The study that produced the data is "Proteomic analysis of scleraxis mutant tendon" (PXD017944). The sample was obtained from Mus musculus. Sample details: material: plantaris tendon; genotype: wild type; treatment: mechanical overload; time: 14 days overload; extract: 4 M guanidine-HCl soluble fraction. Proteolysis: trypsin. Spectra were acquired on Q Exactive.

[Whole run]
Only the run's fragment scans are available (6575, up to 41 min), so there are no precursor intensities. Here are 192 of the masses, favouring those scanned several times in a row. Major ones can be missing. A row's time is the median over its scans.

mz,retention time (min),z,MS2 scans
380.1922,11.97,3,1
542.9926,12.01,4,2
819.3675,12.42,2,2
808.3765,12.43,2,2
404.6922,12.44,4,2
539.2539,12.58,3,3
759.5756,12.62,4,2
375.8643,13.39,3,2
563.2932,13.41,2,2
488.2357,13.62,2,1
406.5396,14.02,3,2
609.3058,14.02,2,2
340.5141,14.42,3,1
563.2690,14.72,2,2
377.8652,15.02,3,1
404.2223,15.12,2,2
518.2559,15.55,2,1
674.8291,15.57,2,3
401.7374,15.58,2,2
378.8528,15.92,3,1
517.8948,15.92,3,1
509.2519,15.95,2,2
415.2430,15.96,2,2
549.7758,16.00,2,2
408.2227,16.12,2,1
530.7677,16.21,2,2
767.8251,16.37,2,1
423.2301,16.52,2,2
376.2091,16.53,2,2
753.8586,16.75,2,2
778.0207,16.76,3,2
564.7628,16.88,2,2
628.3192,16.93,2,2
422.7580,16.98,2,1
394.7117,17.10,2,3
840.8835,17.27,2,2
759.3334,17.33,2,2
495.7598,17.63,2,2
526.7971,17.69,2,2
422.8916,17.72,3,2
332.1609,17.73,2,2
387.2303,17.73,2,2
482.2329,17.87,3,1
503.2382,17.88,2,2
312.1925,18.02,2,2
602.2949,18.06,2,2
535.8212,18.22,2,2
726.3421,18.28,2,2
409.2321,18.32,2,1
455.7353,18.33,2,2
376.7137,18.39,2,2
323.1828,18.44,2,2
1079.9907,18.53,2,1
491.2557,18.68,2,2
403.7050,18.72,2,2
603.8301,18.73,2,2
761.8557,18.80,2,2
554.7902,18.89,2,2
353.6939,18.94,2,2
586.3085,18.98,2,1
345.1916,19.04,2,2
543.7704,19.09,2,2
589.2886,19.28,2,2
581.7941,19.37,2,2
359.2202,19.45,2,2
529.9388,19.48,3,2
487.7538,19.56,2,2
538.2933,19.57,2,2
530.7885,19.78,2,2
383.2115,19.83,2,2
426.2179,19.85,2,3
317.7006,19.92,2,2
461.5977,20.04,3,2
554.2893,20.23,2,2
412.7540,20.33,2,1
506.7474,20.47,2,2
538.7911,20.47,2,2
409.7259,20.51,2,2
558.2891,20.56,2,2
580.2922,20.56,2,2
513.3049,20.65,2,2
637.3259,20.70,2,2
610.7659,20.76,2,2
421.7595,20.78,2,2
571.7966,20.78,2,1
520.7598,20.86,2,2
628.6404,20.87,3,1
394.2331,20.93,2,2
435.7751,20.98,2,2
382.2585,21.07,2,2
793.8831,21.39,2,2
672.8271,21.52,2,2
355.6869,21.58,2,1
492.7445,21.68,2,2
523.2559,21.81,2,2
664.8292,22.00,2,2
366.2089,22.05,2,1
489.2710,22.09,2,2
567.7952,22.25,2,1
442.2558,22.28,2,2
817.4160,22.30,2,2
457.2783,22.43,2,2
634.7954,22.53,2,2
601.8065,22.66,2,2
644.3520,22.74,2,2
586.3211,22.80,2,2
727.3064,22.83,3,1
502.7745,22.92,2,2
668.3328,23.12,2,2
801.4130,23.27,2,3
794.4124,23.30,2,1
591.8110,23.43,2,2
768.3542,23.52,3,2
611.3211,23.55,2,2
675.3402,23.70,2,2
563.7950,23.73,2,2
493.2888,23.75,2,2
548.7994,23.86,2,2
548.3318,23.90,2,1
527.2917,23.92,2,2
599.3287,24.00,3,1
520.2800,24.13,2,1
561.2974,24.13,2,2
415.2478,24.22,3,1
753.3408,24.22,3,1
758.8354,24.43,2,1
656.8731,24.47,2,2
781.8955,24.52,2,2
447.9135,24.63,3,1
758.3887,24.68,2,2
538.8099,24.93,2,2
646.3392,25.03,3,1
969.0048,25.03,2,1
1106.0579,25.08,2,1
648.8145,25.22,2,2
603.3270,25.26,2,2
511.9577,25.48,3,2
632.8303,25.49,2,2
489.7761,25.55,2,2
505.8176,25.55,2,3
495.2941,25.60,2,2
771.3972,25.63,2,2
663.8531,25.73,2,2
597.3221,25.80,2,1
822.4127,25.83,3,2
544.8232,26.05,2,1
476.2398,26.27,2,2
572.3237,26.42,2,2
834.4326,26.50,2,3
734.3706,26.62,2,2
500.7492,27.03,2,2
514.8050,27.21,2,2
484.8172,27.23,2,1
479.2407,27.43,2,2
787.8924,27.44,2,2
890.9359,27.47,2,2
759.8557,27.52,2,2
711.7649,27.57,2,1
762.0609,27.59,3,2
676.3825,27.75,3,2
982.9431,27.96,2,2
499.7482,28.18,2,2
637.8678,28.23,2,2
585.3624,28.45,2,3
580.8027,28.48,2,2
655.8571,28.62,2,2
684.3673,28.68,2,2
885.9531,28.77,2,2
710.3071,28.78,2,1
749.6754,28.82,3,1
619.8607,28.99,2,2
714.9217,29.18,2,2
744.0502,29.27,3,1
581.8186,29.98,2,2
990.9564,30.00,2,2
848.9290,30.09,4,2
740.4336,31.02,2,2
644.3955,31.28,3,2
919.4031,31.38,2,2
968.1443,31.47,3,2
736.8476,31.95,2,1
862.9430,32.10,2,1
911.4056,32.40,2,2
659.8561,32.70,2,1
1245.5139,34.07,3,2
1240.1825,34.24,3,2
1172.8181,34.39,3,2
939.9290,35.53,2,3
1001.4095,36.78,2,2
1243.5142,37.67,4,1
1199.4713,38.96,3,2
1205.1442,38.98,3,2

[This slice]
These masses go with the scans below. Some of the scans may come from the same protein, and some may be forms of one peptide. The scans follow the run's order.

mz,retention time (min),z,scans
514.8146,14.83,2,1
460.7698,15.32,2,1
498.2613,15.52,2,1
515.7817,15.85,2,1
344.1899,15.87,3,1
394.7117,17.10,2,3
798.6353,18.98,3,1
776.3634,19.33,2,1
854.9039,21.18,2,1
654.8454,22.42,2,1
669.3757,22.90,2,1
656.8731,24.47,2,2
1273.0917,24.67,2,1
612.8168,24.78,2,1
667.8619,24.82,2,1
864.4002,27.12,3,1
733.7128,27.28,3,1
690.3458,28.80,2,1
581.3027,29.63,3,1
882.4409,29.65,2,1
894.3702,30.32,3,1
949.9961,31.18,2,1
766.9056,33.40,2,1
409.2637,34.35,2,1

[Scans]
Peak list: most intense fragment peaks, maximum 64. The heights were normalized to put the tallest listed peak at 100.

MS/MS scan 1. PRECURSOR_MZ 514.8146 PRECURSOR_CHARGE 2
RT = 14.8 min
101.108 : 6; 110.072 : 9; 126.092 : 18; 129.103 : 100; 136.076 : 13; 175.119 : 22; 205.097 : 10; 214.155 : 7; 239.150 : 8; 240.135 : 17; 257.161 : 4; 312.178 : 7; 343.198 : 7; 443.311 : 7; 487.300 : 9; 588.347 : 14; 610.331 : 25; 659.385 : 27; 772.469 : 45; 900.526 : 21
Peptide call: KQVQKLER
Estimated confidence: 90%
Peak annotations:
101.108,a1
175.119,y1
239.150,b2-H2O
240.135,b2-NH3
257.161,b2
772.469,y6
900.526,y7

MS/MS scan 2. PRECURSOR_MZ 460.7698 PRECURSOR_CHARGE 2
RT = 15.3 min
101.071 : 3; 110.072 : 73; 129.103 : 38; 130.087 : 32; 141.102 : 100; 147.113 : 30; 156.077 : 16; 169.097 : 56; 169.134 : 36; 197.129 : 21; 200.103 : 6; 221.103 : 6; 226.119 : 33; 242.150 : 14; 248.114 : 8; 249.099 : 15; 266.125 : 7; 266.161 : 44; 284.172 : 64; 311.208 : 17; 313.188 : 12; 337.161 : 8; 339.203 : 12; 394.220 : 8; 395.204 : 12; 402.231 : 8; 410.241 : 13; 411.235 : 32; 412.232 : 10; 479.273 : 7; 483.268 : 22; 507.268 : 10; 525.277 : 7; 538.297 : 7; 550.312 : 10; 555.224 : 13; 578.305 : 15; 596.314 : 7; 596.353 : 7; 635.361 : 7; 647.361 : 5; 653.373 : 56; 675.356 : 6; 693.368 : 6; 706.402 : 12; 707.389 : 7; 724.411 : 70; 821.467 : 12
Peptide call: VPAGLAQHK
Estimated confidence: 99%
Peak annotations:
101.071,imm(Q)
110.072,imm(H)
129.103,y1-H2O
130.087,y1-NH3
141.102,internal-PA-CO
147.113,y1
169.097,internal-PA
169.134,a2
197.129,b2
200.103,internal-AQ
226.119,internal-PAG
242.150,internal-AGL
266.125,internal-QH
266.161,y2-H2O
284.172,y2
313.188,internal-LAQ
337.161,internal-AQH
339.203,internal-PAGL
394.220,y3-H2O
395.204,y3-NH3
410.241,internal-PAGLA
411.235,y8^2+
412.232,y3
483.268,y4
538.297,internal-PAGLAQ
596.353,y5
653.373,y6
707.389,y7-NH3
724.411,y7
821.467,y8

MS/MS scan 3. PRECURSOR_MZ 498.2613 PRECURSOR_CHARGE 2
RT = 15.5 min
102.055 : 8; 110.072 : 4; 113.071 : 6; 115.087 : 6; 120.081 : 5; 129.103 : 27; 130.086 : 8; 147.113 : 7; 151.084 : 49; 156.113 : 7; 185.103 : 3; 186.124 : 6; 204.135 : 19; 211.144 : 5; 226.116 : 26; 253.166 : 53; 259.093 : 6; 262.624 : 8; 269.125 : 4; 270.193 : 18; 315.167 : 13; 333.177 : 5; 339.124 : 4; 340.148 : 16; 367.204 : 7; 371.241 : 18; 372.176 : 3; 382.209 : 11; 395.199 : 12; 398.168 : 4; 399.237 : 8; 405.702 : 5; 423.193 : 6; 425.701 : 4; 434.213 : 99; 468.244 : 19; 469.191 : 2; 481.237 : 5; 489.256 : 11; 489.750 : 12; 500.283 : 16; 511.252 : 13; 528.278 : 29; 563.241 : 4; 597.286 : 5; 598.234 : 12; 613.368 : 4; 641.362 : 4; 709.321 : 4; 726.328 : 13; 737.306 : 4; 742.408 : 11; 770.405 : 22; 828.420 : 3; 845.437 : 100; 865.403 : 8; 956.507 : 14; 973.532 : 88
Peptide call: LREEIEGK plus a sodium ion in place of a proton (+21.982 Da), site not determined
Estimated confidence: 90%
Peak annotations:
102.055,imm(E)
129.103,y1-H2O
130.086,y1-NH3
147.113,y1
186.124,y2-H2O
204.135,y2
253.166,b2-NH3
270.193,b2
371.241,a3
372.176,internal-EEI
382.209,b3-NH3
399.237,b3
468.244,y4
489.256,precursor-H2O^2+
489.750,precursor-NH3^2+
500.283,a4
511.252,b4-NH3
528.278,b4
597.286,y5
613.368,a5
641.362,b5
726.328,y6
865.403,y7-NH3

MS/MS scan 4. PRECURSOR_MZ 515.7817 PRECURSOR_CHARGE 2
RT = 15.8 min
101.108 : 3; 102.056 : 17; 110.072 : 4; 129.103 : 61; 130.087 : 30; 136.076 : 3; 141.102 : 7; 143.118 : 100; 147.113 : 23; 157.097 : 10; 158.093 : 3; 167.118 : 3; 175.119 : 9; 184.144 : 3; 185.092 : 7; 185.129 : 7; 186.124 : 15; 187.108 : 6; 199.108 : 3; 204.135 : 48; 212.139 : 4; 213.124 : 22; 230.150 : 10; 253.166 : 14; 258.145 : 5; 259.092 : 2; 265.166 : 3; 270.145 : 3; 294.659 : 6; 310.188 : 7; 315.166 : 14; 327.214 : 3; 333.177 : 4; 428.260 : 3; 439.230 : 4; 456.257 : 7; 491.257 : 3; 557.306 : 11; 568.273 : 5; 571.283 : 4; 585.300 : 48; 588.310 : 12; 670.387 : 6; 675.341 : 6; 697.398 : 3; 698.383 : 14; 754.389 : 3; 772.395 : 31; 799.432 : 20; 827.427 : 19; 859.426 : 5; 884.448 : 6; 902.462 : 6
Peptide call: (+57.02)-LREEIEGK
Estimated confidence: 75%
Peak annotations:
101.108,imm(K)
102.056,imm(E)
129.103,y1-H2O
130.087,y1-NH3
143.118,a1
147.113,y1
186.124,y2-H2O
187.108,y2-NH3
204.135,y2
259.092,internal-EE
310.188,b2-NH3
315.166,y3-H2O
327.214,b2
333.177,y3
428.260,a3
439.230,b3-NH3
456.257,b3
557.306,a4
568.273,b4-NH3
585.300,b4
670.387,a5
698.383,b5
799.432,a6
827.427,b6
884.448,b7

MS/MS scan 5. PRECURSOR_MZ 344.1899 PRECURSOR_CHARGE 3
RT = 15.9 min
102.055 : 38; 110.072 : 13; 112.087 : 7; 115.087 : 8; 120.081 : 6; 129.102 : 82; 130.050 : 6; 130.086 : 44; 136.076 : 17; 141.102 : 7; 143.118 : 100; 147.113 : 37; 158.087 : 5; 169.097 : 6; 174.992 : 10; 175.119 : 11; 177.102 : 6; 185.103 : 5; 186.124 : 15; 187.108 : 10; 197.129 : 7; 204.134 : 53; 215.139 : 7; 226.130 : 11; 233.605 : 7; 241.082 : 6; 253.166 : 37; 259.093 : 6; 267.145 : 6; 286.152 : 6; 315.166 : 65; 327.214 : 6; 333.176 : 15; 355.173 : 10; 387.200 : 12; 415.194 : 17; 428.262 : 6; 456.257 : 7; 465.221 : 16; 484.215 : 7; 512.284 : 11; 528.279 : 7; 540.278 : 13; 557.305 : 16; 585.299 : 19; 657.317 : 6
Peptide call: (+57.02)-LREEIEGK
Estimated confidence: 65%
Peak annotations:
102.055,imm(E)
112.087,imm(R-NH3)
129.102,y1-H2O
130.086,y1-NH3
143.118,a1
147.113,y1
158.087,y3-H2O^2+
186.124,y2-H2O
187.108,y2-NH3
204.134,y2
241.082,internal-EE-H2O
259.093,internal-EE
286.152,internal-RE
315.166,y3-H2O
327.214,b2
333.176,y3
415.194,internal-REE
428.262,a3
456.257,b3
528.279,internal-REEI
557.305,a4
585.299,b4

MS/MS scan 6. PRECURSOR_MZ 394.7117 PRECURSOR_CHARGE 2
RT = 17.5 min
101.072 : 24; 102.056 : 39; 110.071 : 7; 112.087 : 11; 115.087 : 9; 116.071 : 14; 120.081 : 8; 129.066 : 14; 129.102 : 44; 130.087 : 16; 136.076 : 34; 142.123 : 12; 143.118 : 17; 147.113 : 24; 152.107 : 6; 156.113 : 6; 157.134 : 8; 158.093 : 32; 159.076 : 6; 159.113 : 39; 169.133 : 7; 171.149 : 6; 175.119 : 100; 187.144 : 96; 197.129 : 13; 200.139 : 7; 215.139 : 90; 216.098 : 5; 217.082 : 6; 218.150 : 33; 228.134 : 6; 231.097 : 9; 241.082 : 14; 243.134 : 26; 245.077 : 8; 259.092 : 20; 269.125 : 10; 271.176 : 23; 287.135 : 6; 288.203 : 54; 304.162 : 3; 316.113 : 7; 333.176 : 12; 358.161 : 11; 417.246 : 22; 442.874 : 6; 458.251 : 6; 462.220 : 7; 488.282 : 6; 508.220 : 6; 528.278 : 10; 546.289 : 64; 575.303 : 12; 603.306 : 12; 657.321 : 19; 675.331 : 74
Peptide call: IEEQAAK
Estimated confidence: 98%
Peak annotations:
101.072,imm(Q)
102.056,imm(E)
129.102,y1-H2O
130.087,y1-NH3
147.113,y1
200.139,y2-H2O
215.139,a2
218.150,y2
243.134,b2
271.176,y3-H2O
417.246,y4
528.278,y5-H2O
546.289,y5
657.321,y6-H2O
675.331,y6

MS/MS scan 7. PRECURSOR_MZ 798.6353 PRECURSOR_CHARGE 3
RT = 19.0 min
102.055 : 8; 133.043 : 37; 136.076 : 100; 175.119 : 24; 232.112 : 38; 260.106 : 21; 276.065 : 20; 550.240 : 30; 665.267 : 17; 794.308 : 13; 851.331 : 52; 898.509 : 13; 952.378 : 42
Peptide call: C(+57.02)VNGQC(+57.02)VC(+57.02)DEGYTGEDC(+57.02)SQR
Estimated confidence: 90%
Peak annotations:
102.055,imm(E)
133.043,a1
136.076,imm(Y)
175.119,y1
232.112,a2
260.106,b2
276.065,internal-C(+57.02)D
550.240,y4
665.267,y5
794.308,y6
851.331,y7
952.378,y8

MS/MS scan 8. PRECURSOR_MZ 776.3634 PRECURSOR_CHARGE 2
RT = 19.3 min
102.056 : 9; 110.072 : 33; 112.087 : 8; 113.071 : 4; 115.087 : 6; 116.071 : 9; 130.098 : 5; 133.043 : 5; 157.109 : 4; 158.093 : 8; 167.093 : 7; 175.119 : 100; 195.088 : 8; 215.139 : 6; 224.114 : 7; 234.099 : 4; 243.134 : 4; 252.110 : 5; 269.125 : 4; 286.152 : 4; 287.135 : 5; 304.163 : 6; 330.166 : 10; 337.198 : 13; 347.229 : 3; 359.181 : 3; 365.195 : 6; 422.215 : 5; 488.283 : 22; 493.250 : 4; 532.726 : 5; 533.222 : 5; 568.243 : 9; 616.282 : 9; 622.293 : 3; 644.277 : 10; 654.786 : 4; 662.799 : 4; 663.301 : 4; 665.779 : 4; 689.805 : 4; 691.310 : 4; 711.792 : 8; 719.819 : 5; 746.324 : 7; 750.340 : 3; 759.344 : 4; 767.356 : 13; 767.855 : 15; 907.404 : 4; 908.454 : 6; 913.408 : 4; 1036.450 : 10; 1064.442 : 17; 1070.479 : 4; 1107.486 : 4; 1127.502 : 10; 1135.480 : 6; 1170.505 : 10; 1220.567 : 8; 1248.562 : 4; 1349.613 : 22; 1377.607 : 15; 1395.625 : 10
Peptide call: IGGHGAEYGAEALER plus a sodium ion in place of a proton (+21.982 Da), site not determined
Estimated confidence: 90%
Peak annotations:
102.056,imm(E)
110.072,imm(H)
112.087,imm(R-NH3)
157.109,y1-H2O
158.093,y1-NH3
167.093,internal-GH-CO
175.119,y1
195.088,internal-GH
215.139,internal-LE-CO
243.134,internal-LE
252.110,internal-GGH
286.152,y2-H2O
287.135,y2-NH3
304.163,y2
337.198,a4
365.195,b4
422.215,b5
488.283,y4
493.250,b6
532.726,b11^2+
568.243,b12^2+
622.293,b7
662.799,y12^2+
663.301,y12^2+ isotope
691.310,y13^2+
719.819,y14^2+
750.340,y7-NH3
767.855,precursor-NH3^2+
1036.450,a11
1064.442,b11
1107.486,a12
1135.480,b12
1170.505,y11-NH3
1220.567,a13
1248.562,b13
1349.613,a14
1377.607,b14

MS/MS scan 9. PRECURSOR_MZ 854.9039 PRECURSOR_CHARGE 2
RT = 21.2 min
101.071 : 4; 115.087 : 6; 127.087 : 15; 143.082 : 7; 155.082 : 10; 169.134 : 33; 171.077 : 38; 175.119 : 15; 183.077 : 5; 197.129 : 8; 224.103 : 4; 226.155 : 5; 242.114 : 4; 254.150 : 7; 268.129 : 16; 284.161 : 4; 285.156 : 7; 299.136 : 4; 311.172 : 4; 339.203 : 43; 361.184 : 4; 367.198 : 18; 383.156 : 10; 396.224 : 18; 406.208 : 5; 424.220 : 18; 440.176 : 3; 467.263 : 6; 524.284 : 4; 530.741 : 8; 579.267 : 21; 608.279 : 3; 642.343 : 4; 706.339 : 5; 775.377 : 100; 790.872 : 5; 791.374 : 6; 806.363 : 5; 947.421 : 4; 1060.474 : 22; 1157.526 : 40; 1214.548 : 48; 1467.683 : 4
Peptide call: GAP(+15.99)GPVGPP(+15.99)GDP(+15.99)GLMGER
Estimated confidence: 65%
Competing matches: GAP(+15.99)GPVGPP(+15.99)GDPGLM(+15.99)GER (prob. 10%)
The site of the modification is ambiguous.
Peak annotations (first sequence):
101.071,a2
127.087,internal-GP-CO
143.082,internal-P(+15.99)G-CO
155.082,internal-GP
169.134,internal-PV-CO
171.077,internal-P(+15.99)G
175.119,y1
197.129,internal-PV
224.103,b3-H2O
242.114,b3
254.150,internal-GPV
268.129,internal-P(+15.99)GP
284.161,internal-P(+15.99)GL
299.136,b4
311.172,internal-GPVG
361.184,y3
367.198,internal-P(+15.99)GPV
383.156,internal-PP(+15.99)GD
424.220,internal-P(+15.99)GPVG
530.741,y10^2+
579.267,y11^2+
775.377,y7
790.872,y16^2+
791.374,y16^2+ isotope
947.421,y9
1060.474,y10
1157.526,y11
1214.548,y12
1467.683,y15

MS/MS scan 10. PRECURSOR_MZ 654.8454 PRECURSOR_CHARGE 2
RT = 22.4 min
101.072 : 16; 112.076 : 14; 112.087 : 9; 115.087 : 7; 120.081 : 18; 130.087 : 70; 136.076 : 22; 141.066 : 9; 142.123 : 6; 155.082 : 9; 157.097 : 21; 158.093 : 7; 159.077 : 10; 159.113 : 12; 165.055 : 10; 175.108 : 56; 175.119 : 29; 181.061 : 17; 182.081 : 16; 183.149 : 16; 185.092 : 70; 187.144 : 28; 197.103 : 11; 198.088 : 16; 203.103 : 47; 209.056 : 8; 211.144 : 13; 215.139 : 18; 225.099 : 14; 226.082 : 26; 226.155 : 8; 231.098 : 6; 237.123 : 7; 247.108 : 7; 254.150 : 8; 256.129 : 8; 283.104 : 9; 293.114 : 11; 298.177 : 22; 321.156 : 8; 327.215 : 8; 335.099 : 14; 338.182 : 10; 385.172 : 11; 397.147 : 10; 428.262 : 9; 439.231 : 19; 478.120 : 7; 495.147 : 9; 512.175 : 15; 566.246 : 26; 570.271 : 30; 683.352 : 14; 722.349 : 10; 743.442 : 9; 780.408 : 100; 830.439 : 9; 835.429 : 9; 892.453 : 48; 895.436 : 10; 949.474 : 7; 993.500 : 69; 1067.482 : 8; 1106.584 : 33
Peptide call: TTLTGLRPGTEY
Estimated confidence: 99%
Peak annotations:
112.087,imm(R-NH3)
136.076,imm(Y)
175.108,a2
182.081,y1
185.092,b2-H2O
203.103,b2
256.129,internal-PGT
293.114,y2-H2O
298.177,b3-H2O
327.215,internal-GLR
385.172,internal-PGTE
428.262,internal-TGLR
566.246,y5
722.349,y6
743.442,b7
835.429,y7
892.453,y8
993.500,y9
1106.584,y10

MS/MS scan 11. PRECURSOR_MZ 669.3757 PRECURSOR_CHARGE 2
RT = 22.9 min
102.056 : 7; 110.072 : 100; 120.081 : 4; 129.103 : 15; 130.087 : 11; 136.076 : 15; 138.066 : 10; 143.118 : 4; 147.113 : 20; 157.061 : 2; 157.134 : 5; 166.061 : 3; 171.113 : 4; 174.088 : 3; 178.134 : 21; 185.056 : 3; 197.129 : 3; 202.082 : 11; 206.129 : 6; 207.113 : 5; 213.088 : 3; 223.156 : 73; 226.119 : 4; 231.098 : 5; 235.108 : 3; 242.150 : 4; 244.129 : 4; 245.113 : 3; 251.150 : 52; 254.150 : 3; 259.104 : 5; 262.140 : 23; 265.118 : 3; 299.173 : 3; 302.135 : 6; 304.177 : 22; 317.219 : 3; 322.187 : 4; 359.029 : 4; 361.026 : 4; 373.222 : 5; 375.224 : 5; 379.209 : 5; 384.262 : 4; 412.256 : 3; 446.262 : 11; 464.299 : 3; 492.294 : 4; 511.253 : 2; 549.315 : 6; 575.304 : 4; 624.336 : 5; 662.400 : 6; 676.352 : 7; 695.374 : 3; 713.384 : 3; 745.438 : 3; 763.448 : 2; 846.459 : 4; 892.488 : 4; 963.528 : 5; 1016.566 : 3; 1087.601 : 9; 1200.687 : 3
Peptide call: HLAGLGLTEAIDK
Estimated confidence: 99%
Peak annotations:
102.056,imm(E)
110.072,imm(H)
129.103,y1-H2O
130.087,y1-NH3
143.118,internal-GL-CO
147.113,y1
171.113,internal-GL
213.088,internal-TE-H2O
223.156,a2
231.098,internal-TE
242.150,internal-LAG
244.129,y2-H2O
245.113,y2-NH3
251.150,b2
262.140,y2
299.173,internal-AGLG
302.135,internal-TEA
304.177,b3-H2O
322.187,b3
373.222,b8-H2O^2+
375.224,y3
379.209,b4
446.262,y4
464.299,a5
492.294,b5
549.315,b6
575.304,y5
662.400,b7
676.352,y6
745.438,b8-H2O
763.448,b8
846.459,y8
892.488,b9
963.528,b10
1016.566,y10
1087.601,y11
1200.687,y12

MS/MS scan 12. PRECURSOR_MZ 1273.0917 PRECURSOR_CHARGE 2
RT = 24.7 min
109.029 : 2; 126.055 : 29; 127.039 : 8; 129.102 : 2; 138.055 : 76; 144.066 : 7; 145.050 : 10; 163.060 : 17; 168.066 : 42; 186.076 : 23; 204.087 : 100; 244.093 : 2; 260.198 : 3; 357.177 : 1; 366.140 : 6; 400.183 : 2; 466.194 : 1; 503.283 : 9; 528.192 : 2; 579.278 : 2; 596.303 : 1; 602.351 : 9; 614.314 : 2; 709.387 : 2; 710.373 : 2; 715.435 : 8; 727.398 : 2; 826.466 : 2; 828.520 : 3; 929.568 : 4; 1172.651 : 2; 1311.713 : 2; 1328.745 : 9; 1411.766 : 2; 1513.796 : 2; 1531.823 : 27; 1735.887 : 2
Peptide call: GVN(+1216.42)ETLLVNELK
Estimated confidence: 90%
Peak annotations:
129.102,a2
138.055,ox HexNAc fragment
144.066,ox HexNAc fragment
168.066,ox HexNAc-2H2O
186.076,ox HexNAc-H2O
204.087,ox HexNAc
244.093,internal-NE
260.198,y2
357.177,internal-NEL
366.140,ox HexHexNAc
400.183,b4
503.283,y4
528.192,ox Hex2HexNAc
596.303,b6-H2O
602.351,y5
614.314,b6
709.387,b7-H2O
710.373,b7-NH3
715.435,y6
727.398,b7
826.466,b8
828.520,y7
929.568,y8
1172.651,y10
1328.745,Y0
1531.823,Y1

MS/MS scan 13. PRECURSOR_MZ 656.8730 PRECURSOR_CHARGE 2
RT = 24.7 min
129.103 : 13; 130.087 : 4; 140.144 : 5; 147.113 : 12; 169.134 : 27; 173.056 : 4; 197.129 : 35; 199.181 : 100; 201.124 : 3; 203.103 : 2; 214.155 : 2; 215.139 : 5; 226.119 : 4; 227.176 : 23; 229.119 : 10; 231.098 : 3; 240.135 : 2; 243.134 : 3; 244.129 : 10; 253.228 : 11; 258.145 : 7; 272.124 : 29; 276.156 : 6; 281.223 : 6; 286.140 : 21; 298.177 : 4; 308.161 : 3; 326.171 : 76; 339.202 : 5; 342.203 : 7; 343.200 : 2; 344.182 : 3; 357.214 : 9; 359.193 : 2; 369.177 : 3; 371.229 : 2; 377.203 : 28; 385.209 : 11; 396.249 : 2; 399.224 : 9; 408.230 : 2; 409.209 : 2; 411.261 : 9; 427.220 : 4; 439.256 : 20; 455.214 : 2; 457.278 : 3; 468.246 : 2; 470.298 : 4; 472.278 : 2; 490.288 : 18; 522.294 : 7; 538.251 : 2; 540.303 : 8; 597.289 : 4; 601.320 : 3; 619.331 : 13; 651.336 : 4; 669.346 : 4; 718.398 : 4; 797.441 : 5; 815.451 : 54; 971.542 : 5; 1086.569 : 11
Peptide call: IIDGVPVEITEK
Estimated confidence: 99%
Peak annotations:
129.103,y1-H2O
130.087,y1-NH3
147.113,y1
169.134,internal-VP-CO
173.056,internal-DG
197.129,internal-VP
199.181,a2
201.124,internal-ID-CO
203.103,internal-TE-CO
215.139,internal-IT
227.176,b2
229.119,internal-ID
231.098,internal-TE
243.134,internal-EI
258.145,y2-H2O
272.124,internal-DGV
276.156,y2
286.140,internal-IDG
308.161,internal-PVE-H2O
326.171,internal-PVE
342.203,b3
344.182,internal-EIT
359.193,y3-H2O
369.177,internal-DGVP
371.229,a4
377.203,y3
385.209,internal-IDGV
399.224,b4
408.230,y7^2+
439.256,internal-PVEI
472.278,y4-H2O
490.288,y4
540.303,internal-PVEIT
601.320,y5-H2O
619.331,y5
669.346,internal-PVEITE
718.398,y6
797.441,y7-H2O
815.451,y7
971.542,y9
1086.569,y10

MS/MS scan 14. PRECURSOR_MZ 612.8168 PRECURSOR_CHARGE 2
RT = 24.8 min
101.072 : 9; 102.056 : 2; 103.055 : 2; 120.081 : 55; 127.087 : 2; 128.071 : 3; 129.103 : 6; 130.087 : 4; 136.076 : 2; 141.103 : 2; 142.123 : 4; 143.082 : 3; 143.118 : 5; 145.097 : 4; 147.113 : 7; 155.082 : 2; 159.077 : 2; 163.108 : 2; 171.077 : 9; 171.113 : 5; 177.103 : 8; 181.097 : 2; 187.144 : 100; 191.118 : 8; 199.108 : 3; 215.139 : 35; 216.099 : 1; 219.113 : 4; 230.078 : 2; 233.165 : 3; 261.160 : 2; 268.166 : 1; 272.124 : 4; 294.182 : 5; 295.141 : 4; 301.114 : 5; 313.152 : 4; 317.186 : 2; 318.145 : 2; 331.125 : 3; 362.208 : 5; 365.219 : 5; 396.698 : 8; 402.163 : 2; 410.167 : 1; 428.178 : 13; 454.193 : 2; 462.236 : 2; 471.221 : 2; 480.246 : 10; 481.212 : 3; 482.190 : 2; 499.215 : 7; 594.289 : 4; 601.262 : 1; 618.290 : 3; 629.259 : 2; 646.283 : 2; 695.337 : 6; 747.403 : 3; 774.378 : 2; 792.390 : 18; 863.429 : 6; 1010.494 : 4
Peptide call: TLFAPTNDAFK
Estimated confidence: 99%
Peak annotations:
120.081,imm(F)
129.103,y1-H2O
130.087,y1-NH3
147.113,y1
171.113,internal-PT-CO
181.097,internal-PT-H2O
187.144,a2
191.118,internal-FA-CO
199.108,internal-PT
215.139,b2
216.099,internal-TN
219.113,internal-FA
230.078,internal-ND
233.165,internal-LF-CO
261.160,internal-LF
294.182,y2
295.141,internal-PTN-H2O
301.114,internal-NDA
313.152,internal-PTN
331.125,internal-TND
362.208,b3
365.219,y3
396.698,y7^2+
402.163,internal-TNDA
428.178,internal-PTND
462.236,y4-H2O
480.246,y4
499.215,internal-PTNDA
594.289,y5
646.283,internal-PTNDAF
695.337,y6
774.378,y7-H2O
792.390,y7
863.429,y8
1010.494,y9

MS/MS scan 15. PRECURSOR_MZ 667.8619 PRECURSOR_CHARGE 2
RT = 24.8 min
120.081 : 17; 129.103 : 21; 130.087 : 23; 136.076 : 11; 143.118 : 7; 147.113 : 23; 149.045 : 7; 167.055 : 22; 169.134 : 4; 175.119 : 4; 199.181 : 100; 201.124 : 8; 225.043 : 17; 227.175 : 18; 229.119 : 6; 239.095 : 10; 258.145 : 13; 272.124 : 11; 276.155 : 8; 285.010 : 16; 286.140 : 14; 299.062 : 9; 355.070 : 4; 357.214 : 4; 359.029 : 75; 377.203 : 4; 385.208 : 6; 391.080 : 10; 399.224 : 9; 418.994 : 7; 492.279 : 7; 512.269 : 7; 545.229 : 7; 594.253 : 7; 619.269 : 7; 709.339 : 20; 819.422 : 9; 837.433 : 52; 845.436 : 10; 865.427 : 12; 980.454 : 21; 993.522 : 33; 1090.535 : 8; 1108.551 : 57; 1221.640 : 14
Relative to scan 13, this peptide measures about 21.98 Da heavier. Shared peaks include scan 13's b2, b4, y1, y2 and y3. Shifted by that mass: scan 13's y7 to 837.433, y9 to 993.522, y10 to 1108.551.
Peptide call: IIDGVPVEITEK with a sodium ion in place of a proton (+21.982 Da); the site is not settled
Estimated confidence: 90%
Peak annotations:
129.103,y1-H2O
130.087,y1-NH3
147.113,y1
199.181,a2
201.124,internal-ID-CO
227.175,b2
229.119,internal-ID
258.145,y2-H2O
272.124,internal-DGV
276.155,y2
286.140,internal-IDG
377.203,y3
385.208,internal-IDGV
399.224,b4
819.422,y7-H2O
837.433,y7
845.436,b8
993.522,y9
1090.535,y10-H2O
1108.551,y10
1221.640,y11

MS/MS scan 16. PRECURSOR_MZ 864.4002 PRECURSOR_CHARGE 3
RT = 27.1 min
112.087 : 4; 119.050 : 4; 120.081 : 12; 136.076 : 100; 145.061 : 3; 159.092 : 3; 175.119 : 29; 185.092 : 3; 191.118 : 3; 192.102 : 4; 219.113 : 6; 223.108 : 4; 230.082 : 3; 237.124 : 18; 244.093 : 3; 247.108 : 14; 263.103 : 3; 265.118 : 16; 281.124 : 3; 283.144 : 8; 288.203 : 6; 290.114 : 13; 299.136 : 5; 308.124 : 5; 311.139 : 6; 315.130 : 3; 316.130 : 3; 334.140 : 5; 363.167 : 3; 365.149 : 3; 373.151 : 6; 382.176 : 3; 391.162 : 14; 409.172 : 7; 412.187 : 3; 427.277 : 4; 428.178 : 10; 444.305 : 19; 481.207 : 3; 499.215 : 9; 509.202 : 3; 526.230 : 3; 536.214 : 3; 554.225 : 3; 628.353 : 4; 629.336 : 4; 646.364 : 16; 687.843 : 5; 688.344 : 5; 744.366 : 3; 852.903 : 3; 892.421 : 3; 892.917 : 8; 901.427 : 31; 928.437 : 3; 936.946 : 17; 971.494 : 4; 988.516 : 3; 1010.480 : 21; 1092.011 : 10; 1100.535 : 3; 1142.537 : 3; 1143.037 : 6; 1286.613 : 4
Peptide call: GSYTYFAPSNEAWENLDSDIRR
Estimated confidence: 99%
Peak annotations:
112.087,imm(R-NH3)
120.081,imm(F)
136.076,imm(Y)
145.061,b2
159.092,imm(W)
175.119,y1
185.092,internal-PS
191.118,internal-FA-CO
219.113,internal-FA
237.124,internal-YT-CO
244.093,internal-NE
247.108,internal-YT-H2O
265.118,internal-YT
281.124,internal-PSN-H2O
283.144,internal-YF-CO
290.114,b3-H2O
299.136,internal-PSN
308.124,b3
311.139,internal-YF
315.130,internal-NEA
316.130,internal-WE
382.176,internal-YFA
391.162,b4-H2O
409.172,b4
412.187,internal-TYF
427.277,y3-NH3
428.178,internal-PSNE
444.305,y3
499.215,internal-PSNEA
554.225,b5-H2O
628.353,y5-H2O
629.336,y5-NH3
646.364,y5
687.843,y11^2+
688.344,y11^2+ isotope
744.366,y6-NH3
852.903,y14^2+
892.421,y15-H2O^2+
892.917,y15-NH3^2+
901.427,y15^2+
928.437,y16-NH3^2+
936.946,y16^2+
971.494,y8-NH3
988.516,y8
1010.480,y17^2+
1092.011,y18^2+
1100.535,y9-NH3
1142.537,y19^2+
1143.037,y19^2+ isotope
1286.613,y10-NH3

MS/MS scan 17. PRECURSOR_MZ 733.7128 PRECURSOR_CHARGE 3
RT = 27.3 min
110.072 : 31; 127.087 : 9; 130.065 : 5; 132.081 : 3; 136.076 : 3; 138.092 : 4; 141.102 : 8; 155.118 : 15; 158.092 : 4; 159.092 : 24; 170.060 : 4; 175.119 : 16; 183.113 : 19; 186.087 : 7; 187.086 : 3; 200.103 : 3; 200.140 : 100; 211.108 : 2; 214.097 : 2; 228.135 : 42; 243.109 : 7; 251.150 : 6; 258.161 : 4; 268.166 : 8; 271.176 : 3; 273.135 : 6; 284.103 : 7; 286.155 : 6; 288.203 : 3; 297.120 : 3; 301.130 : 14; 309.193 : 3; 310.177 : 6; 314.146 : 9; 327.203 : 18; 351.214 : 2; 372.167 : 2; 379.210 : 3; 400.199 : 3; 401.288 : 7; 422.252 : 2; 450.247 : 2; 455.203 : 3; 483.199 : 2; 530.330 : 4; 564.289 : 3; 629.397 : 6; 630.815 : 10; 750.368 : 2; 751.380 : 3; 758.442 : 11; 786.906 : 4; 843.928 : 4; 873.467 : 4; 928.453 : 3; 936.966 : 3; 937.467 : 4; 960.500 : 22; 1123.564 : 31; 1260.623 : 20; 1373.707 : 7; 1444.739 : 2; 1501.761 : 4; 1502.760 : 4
Peptide call: NLVWNAGALHYSDEVEIIR
Estimated confidence: 99%
Peak annotations:
110.072,imm(H)
136.076,imm(Y)
158.092,y1-NH3
159.092,imm(W)
175.119,y1
186.087,internal-NA
200.103,internal-AGA
200.140,a2
211.108,b2-NH3
228.135,b2
243.109,internal-NAG
251.150,internal-LH
258.161,internal-VW-CO
271.176,y2-NH3
273.135,internal-WN-CO
286.155,internal-VW
288.203,y2
301.130,internal-WN
309.193,b3-H2O
310.177,b3-NH3
314.146,internal-NAGA
327.203,b3
372.167,internal-WNA
379.210,internal-GALH
400.199,internal-VWN
401.288,y3
530.330,y4
629.397,y5
630.815,y10^2+
751.380,y13^2+
758.442,y6
786.906,y14^2+
843.928,y15^2+
873.467,y7
928.453,y16-NH3^2+
936.966,y16^2+
937.467,y16^2+ isotope
960.500,y8
1123.564,y9
1260.623,y10
1373.707,y11
1444.739,y12
1501.761,y13
1502.760,y13 isotope

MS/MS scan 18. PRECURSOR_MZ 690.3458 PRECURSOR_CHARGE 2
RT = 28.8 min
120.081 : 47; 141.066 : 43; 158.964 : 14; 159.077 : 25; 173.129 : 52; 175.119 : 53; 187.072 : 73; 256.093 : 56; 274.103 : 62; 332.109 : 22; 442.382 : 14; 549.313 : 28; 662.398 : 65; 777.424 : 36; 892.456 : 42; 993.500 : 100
Peptide call: ADSLTDDINFLR
Estimated confidence: 99%
Peak annotations:
120.081,imm(F)
159.077,a2
175.119,y1
187.072,b2
256.093,b3-H2O
274.103,b3
332.109,internal-TDD
549.313,y4
662.398,y5
777.424,y6
892.456,y7
993.500,y8

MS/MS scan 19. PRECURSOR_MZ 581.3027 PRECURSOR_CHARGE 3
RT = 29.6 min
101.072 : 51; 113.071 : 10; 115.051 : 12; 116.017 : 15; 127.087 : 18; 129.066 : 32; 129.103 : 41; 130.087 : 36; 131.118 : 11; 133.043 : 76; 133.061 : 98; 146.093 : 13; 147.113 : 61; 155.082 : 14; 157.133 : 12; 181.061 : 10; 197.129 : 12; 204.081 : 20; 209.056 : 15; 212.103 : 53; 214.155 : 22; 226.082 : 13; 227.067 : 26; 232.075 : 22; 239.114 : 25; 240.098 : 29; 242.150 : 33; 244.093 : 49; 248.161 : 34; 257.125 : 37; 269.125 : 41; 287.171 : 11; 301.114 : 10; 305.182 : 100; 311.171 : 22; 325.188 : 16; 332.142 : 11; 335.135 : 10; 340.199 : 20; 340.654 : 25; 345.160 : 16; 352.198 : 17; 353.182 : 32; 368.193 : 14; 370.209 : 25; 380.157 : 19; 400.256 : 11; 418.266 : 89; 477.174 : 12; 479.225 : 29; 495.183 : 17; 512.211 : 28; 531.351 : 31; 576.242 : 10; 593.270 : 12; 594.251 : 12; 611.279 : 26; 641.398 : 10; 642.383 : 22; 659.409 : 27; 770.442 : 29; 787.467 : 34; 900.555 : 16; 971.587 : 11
Peptide call: DQGPNVC(+57.02)ALQQILGTK
Estimated confidence: 99%
Peak annotations:
101.072,imm(Q)
127.087,internal-GP-CO
129.103,y1-H2O
130.087,y1-NH3
133.043,imm(C(cam))
147.113,y1
155.082,internal-GP
204.081,internal-C(+57.02)A-CO
212.103,internal-PN
214.155,internal-LQ-CO
226.082,b2-H2O
227.067,b2-NH3
232.075,internal-C(+57.02)A
242.150,internal-LQ
244.093,b2
248.161,y2
257.125,internal-QQ
269.125,internal-GPN
287.171,y3-H2O
301.114,b3
305.182,y3
311.171,internal-PNV
345.160,internal-C(+57.02)AL
368.193,internal-GPNV
370.209,internal-LQQ
380.157,b4-H2O
400.256,y4-H2O
418.266,y4
495.183,b5-NH3
512.211,b5
531.351,y5
593.270,b6-H2O
594.251,b6-NH3
611.279,b6
641.398,y6-H2O
642.383,y6-NH3
659.409,y6
770.442,y7-NH3
787.467,y7
900.555,y8
971.587,y9

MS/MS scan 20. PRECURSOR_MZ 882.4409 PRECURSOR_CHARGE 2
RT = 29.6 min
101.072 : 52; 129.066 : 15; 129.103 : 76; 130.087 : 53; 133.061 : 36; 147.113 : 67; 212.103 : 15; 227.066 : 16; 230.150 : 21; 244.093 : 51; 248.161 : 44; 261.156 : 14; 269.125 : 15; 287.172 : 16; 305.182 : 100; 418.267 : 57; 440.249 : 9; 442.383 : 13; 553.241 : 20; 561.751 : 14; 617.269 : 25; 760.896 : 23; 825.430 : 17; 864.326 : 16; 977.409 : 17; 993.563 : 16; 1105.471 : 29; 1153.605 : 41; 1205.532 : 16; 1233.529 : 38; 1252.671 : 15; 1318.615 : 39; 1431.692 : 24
Peptide call: unassigned

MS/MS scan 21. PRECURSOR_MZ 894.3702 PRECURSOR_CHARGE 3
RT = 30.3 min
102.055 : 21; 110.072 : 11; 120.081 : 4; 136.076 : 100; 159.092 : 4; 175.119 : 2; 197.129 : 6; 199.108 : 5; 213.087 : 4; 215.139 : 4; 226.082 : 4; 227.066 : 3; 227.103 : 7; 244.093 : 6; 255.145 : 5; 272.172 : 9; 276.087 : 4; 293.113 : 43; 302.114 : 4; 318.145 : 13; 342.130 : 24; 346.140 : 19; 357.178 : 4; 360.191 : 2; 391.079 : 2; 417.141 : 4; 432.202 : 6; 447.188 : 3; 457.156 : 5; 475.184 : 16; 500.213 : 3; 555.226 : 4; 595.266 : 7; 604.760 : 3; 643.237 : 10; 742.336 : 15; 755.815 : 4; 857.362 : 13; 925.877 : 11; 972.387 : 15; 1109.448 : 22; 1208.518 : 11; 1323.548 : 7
Peptide call: (-17.03)-QAYEIQDPEDWDVHDDFYC(+57.02)PR
Estimated confidence: 99%
Peak annotations:
102.055,imm(E)
110.072,imm(H)
120.081,imm(F)
136.076,imm(Y)
159.092,imm(W)
175.119,y1
199.108,internal-PE-CO
213.087,internal-DP
227.103,internal-PE
244.093,internal-QD
255.145,y2-NH3
272.172,y2
293.113,internal-YE
302.114,internal-DW
318.145,a3
342.130,internal-DPE
346.140,b3
357.178,internal-IQD
417.141,internal-DWD
432.202,y3
447.188,a4
457.156,internal-DPED
475.184,b4
555.226,y8^2+
595.266,y4
604.760,y9^2+
643.237,internal-PEDWD
742.336,y5
857.362,y6
925.877,y14^2+
972.387,y7
1109.448,y8
1208.518,y9
1323.548,y10

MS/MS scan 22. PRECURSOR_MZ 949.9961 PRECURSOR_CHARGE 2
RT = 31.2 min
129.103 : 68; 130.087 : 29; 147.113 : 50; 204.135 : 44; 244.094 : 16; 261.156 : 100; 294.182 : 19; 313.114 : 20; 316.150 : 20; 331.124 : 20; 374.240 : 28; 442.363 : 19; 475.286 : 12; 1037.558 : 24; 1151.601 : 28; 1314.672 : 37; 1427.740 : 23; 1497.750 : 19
Peptide call: VGLSDLYNGQILETIGGK + a sodium ion in place of a proton (+21.982 Da) (site open)
Estimated confidence: 90%
Peak annotations:
129.103,a2
130.087,y1-NH3
147.113,y1
204.135,y2
261.156,y3
316.150,internal-LSD
374.240,y4
475.286,y5
1037.558,y10
1151.601,y11
1314.672,y12
1427.740,y13

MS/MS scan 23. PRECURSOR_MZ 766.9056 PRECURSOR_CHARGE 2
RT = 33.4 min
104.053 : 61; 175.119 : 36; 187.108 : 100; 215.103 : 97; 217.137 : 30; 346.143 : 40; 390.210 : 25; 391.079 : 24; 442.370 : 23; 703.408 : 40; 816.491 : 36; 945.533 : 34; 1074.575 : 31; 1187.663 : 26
Peptide call: DVMLEELSLLTNR
Estimated confidence: 99%
Peak annotations:
104.053,imm(M)
175.119,y1
187.108,a2
215.103,b2
346.143,b3
390.210,y3
703.408,y6
816.491,y7
945.533,y8
1074.575,y9
1187.663,y10

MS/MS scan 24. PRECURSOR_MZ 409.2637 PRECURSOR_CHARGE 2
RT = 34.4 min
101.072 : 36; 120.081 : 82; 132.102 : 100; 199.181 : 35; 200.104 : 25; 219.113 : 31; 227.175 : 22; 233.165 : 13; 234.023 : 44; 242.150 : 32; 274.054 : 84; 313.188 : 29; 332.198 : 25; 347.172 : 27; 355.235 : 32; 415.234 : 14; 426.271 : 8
Peptide call: LLQAFII
Estimated confidence: 95%
Peak annotations:
101.072,imm(Q)
120.081,imm(F)
132.102,y1
199.181,a2
200.104,internal-QA
219.113,internal-AF
227.175,b2
242.150,internal-LQ
313.188,internal-LQA
332.198,internal-AFI
347.172,internal-QAF
355.235,b3
426.271,b4

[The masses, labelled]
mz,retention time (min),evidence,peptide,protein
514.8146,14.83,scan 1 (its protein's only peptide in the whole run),KQVQKLER,Ddx20 (rests on one peptide)
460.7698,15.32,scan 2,VPAGLAQHK,Dcn
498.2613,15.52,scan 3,"LREEIEGK plus a sodium ion in place of a proton (+21.982 Da), site not determined",Postn
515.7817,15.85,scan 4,(+57.02)-LREEIEGK (uncertain),"Postn, if the peptide is right"
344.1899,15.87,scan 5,(+57.02)-LREEIEGK (uncertain),"Postn, if the peptide is right"
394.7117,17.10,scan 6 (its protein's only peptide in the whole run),IEEQAAK,C5 (rests on one peptide)
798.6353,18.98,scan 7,C(+57.02)VNGQC(+57.02)VC(+57.02)DEGYTGEDC(+57.02)SQR,Tnc
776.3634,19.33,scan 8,IGGHGAEYGAEALER + a sodium ion in place of a proton (+21.982 Da) (site open),Hba (or a close relative)
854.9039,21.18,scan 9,GAP(+15.99)GPVGPP(+15.99)GDP(+15.99)GLMGER (uncertain),"Col6a1, if the peptide is right"
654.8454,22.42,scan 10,TTLTGLRPGTEY,Tnc
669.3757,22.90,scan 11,HLAGLGLTEAIDK,Serpinh1
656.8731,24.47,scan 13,IIDGVPVEITEK,Postn
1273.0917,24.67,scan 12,GVN(+1216.42)ETLLVNELK,Postn
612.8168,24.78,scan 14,TLFAPTNDAFK,Postn
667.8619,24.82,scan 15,IIDGVPVEITEK + a sodium ion in place of a proton (+21.982 Da) (site open),Postn
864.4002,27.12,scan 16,GSYTYFAPSNEAWENLDSDIRR,Postn
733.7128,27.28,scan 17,NLVWNAGALHYSDEVEIIR,Col6a1
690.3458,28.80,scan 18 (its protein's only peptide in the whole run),ADSLTDDINFLR,"Krt6a (or a close relative), a contaminant (rests on one peptide)"
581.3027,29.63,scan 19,DQGPNVC(+57.02)ALQQILGTK,Postn
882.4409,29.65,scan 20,no label,-
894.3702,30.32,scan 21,(-17.03)-QAYEIQDPEDWDVHDDFYC(+57.02)PR,Kera
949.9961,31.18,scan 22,VGLSDLYNGQILETIGGK with a sodium ion in place of a proton (+21.982 Da) (unlocalised),Postn
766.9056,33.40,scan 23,DVMLEELSLLTNR,Myoz1
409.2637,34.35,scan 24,LLQAFII,Kera

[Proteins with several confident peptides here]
- Scans 3, 12, 13, 14, 15, 16, 19 and 22: 7 peptides of Periostin (Postn, Q62009). These scans cover residues 40-55, 124-153, 440-457, 534-544, 599-610 and 738-749 of its 838 residues. Scans 4 and 5 may belong here too.
- Scans 7 and 10: 2 peptides of Tenascin (Tnc, Q80YX1). These scans cover residues 418-437 and 950-961 of its 2110 residues.
- Scans 21 and 24: 2 peptides of Keratocan (Kera, O35367). These scans cover residues 25-45 and 345-351 of its 351 residues.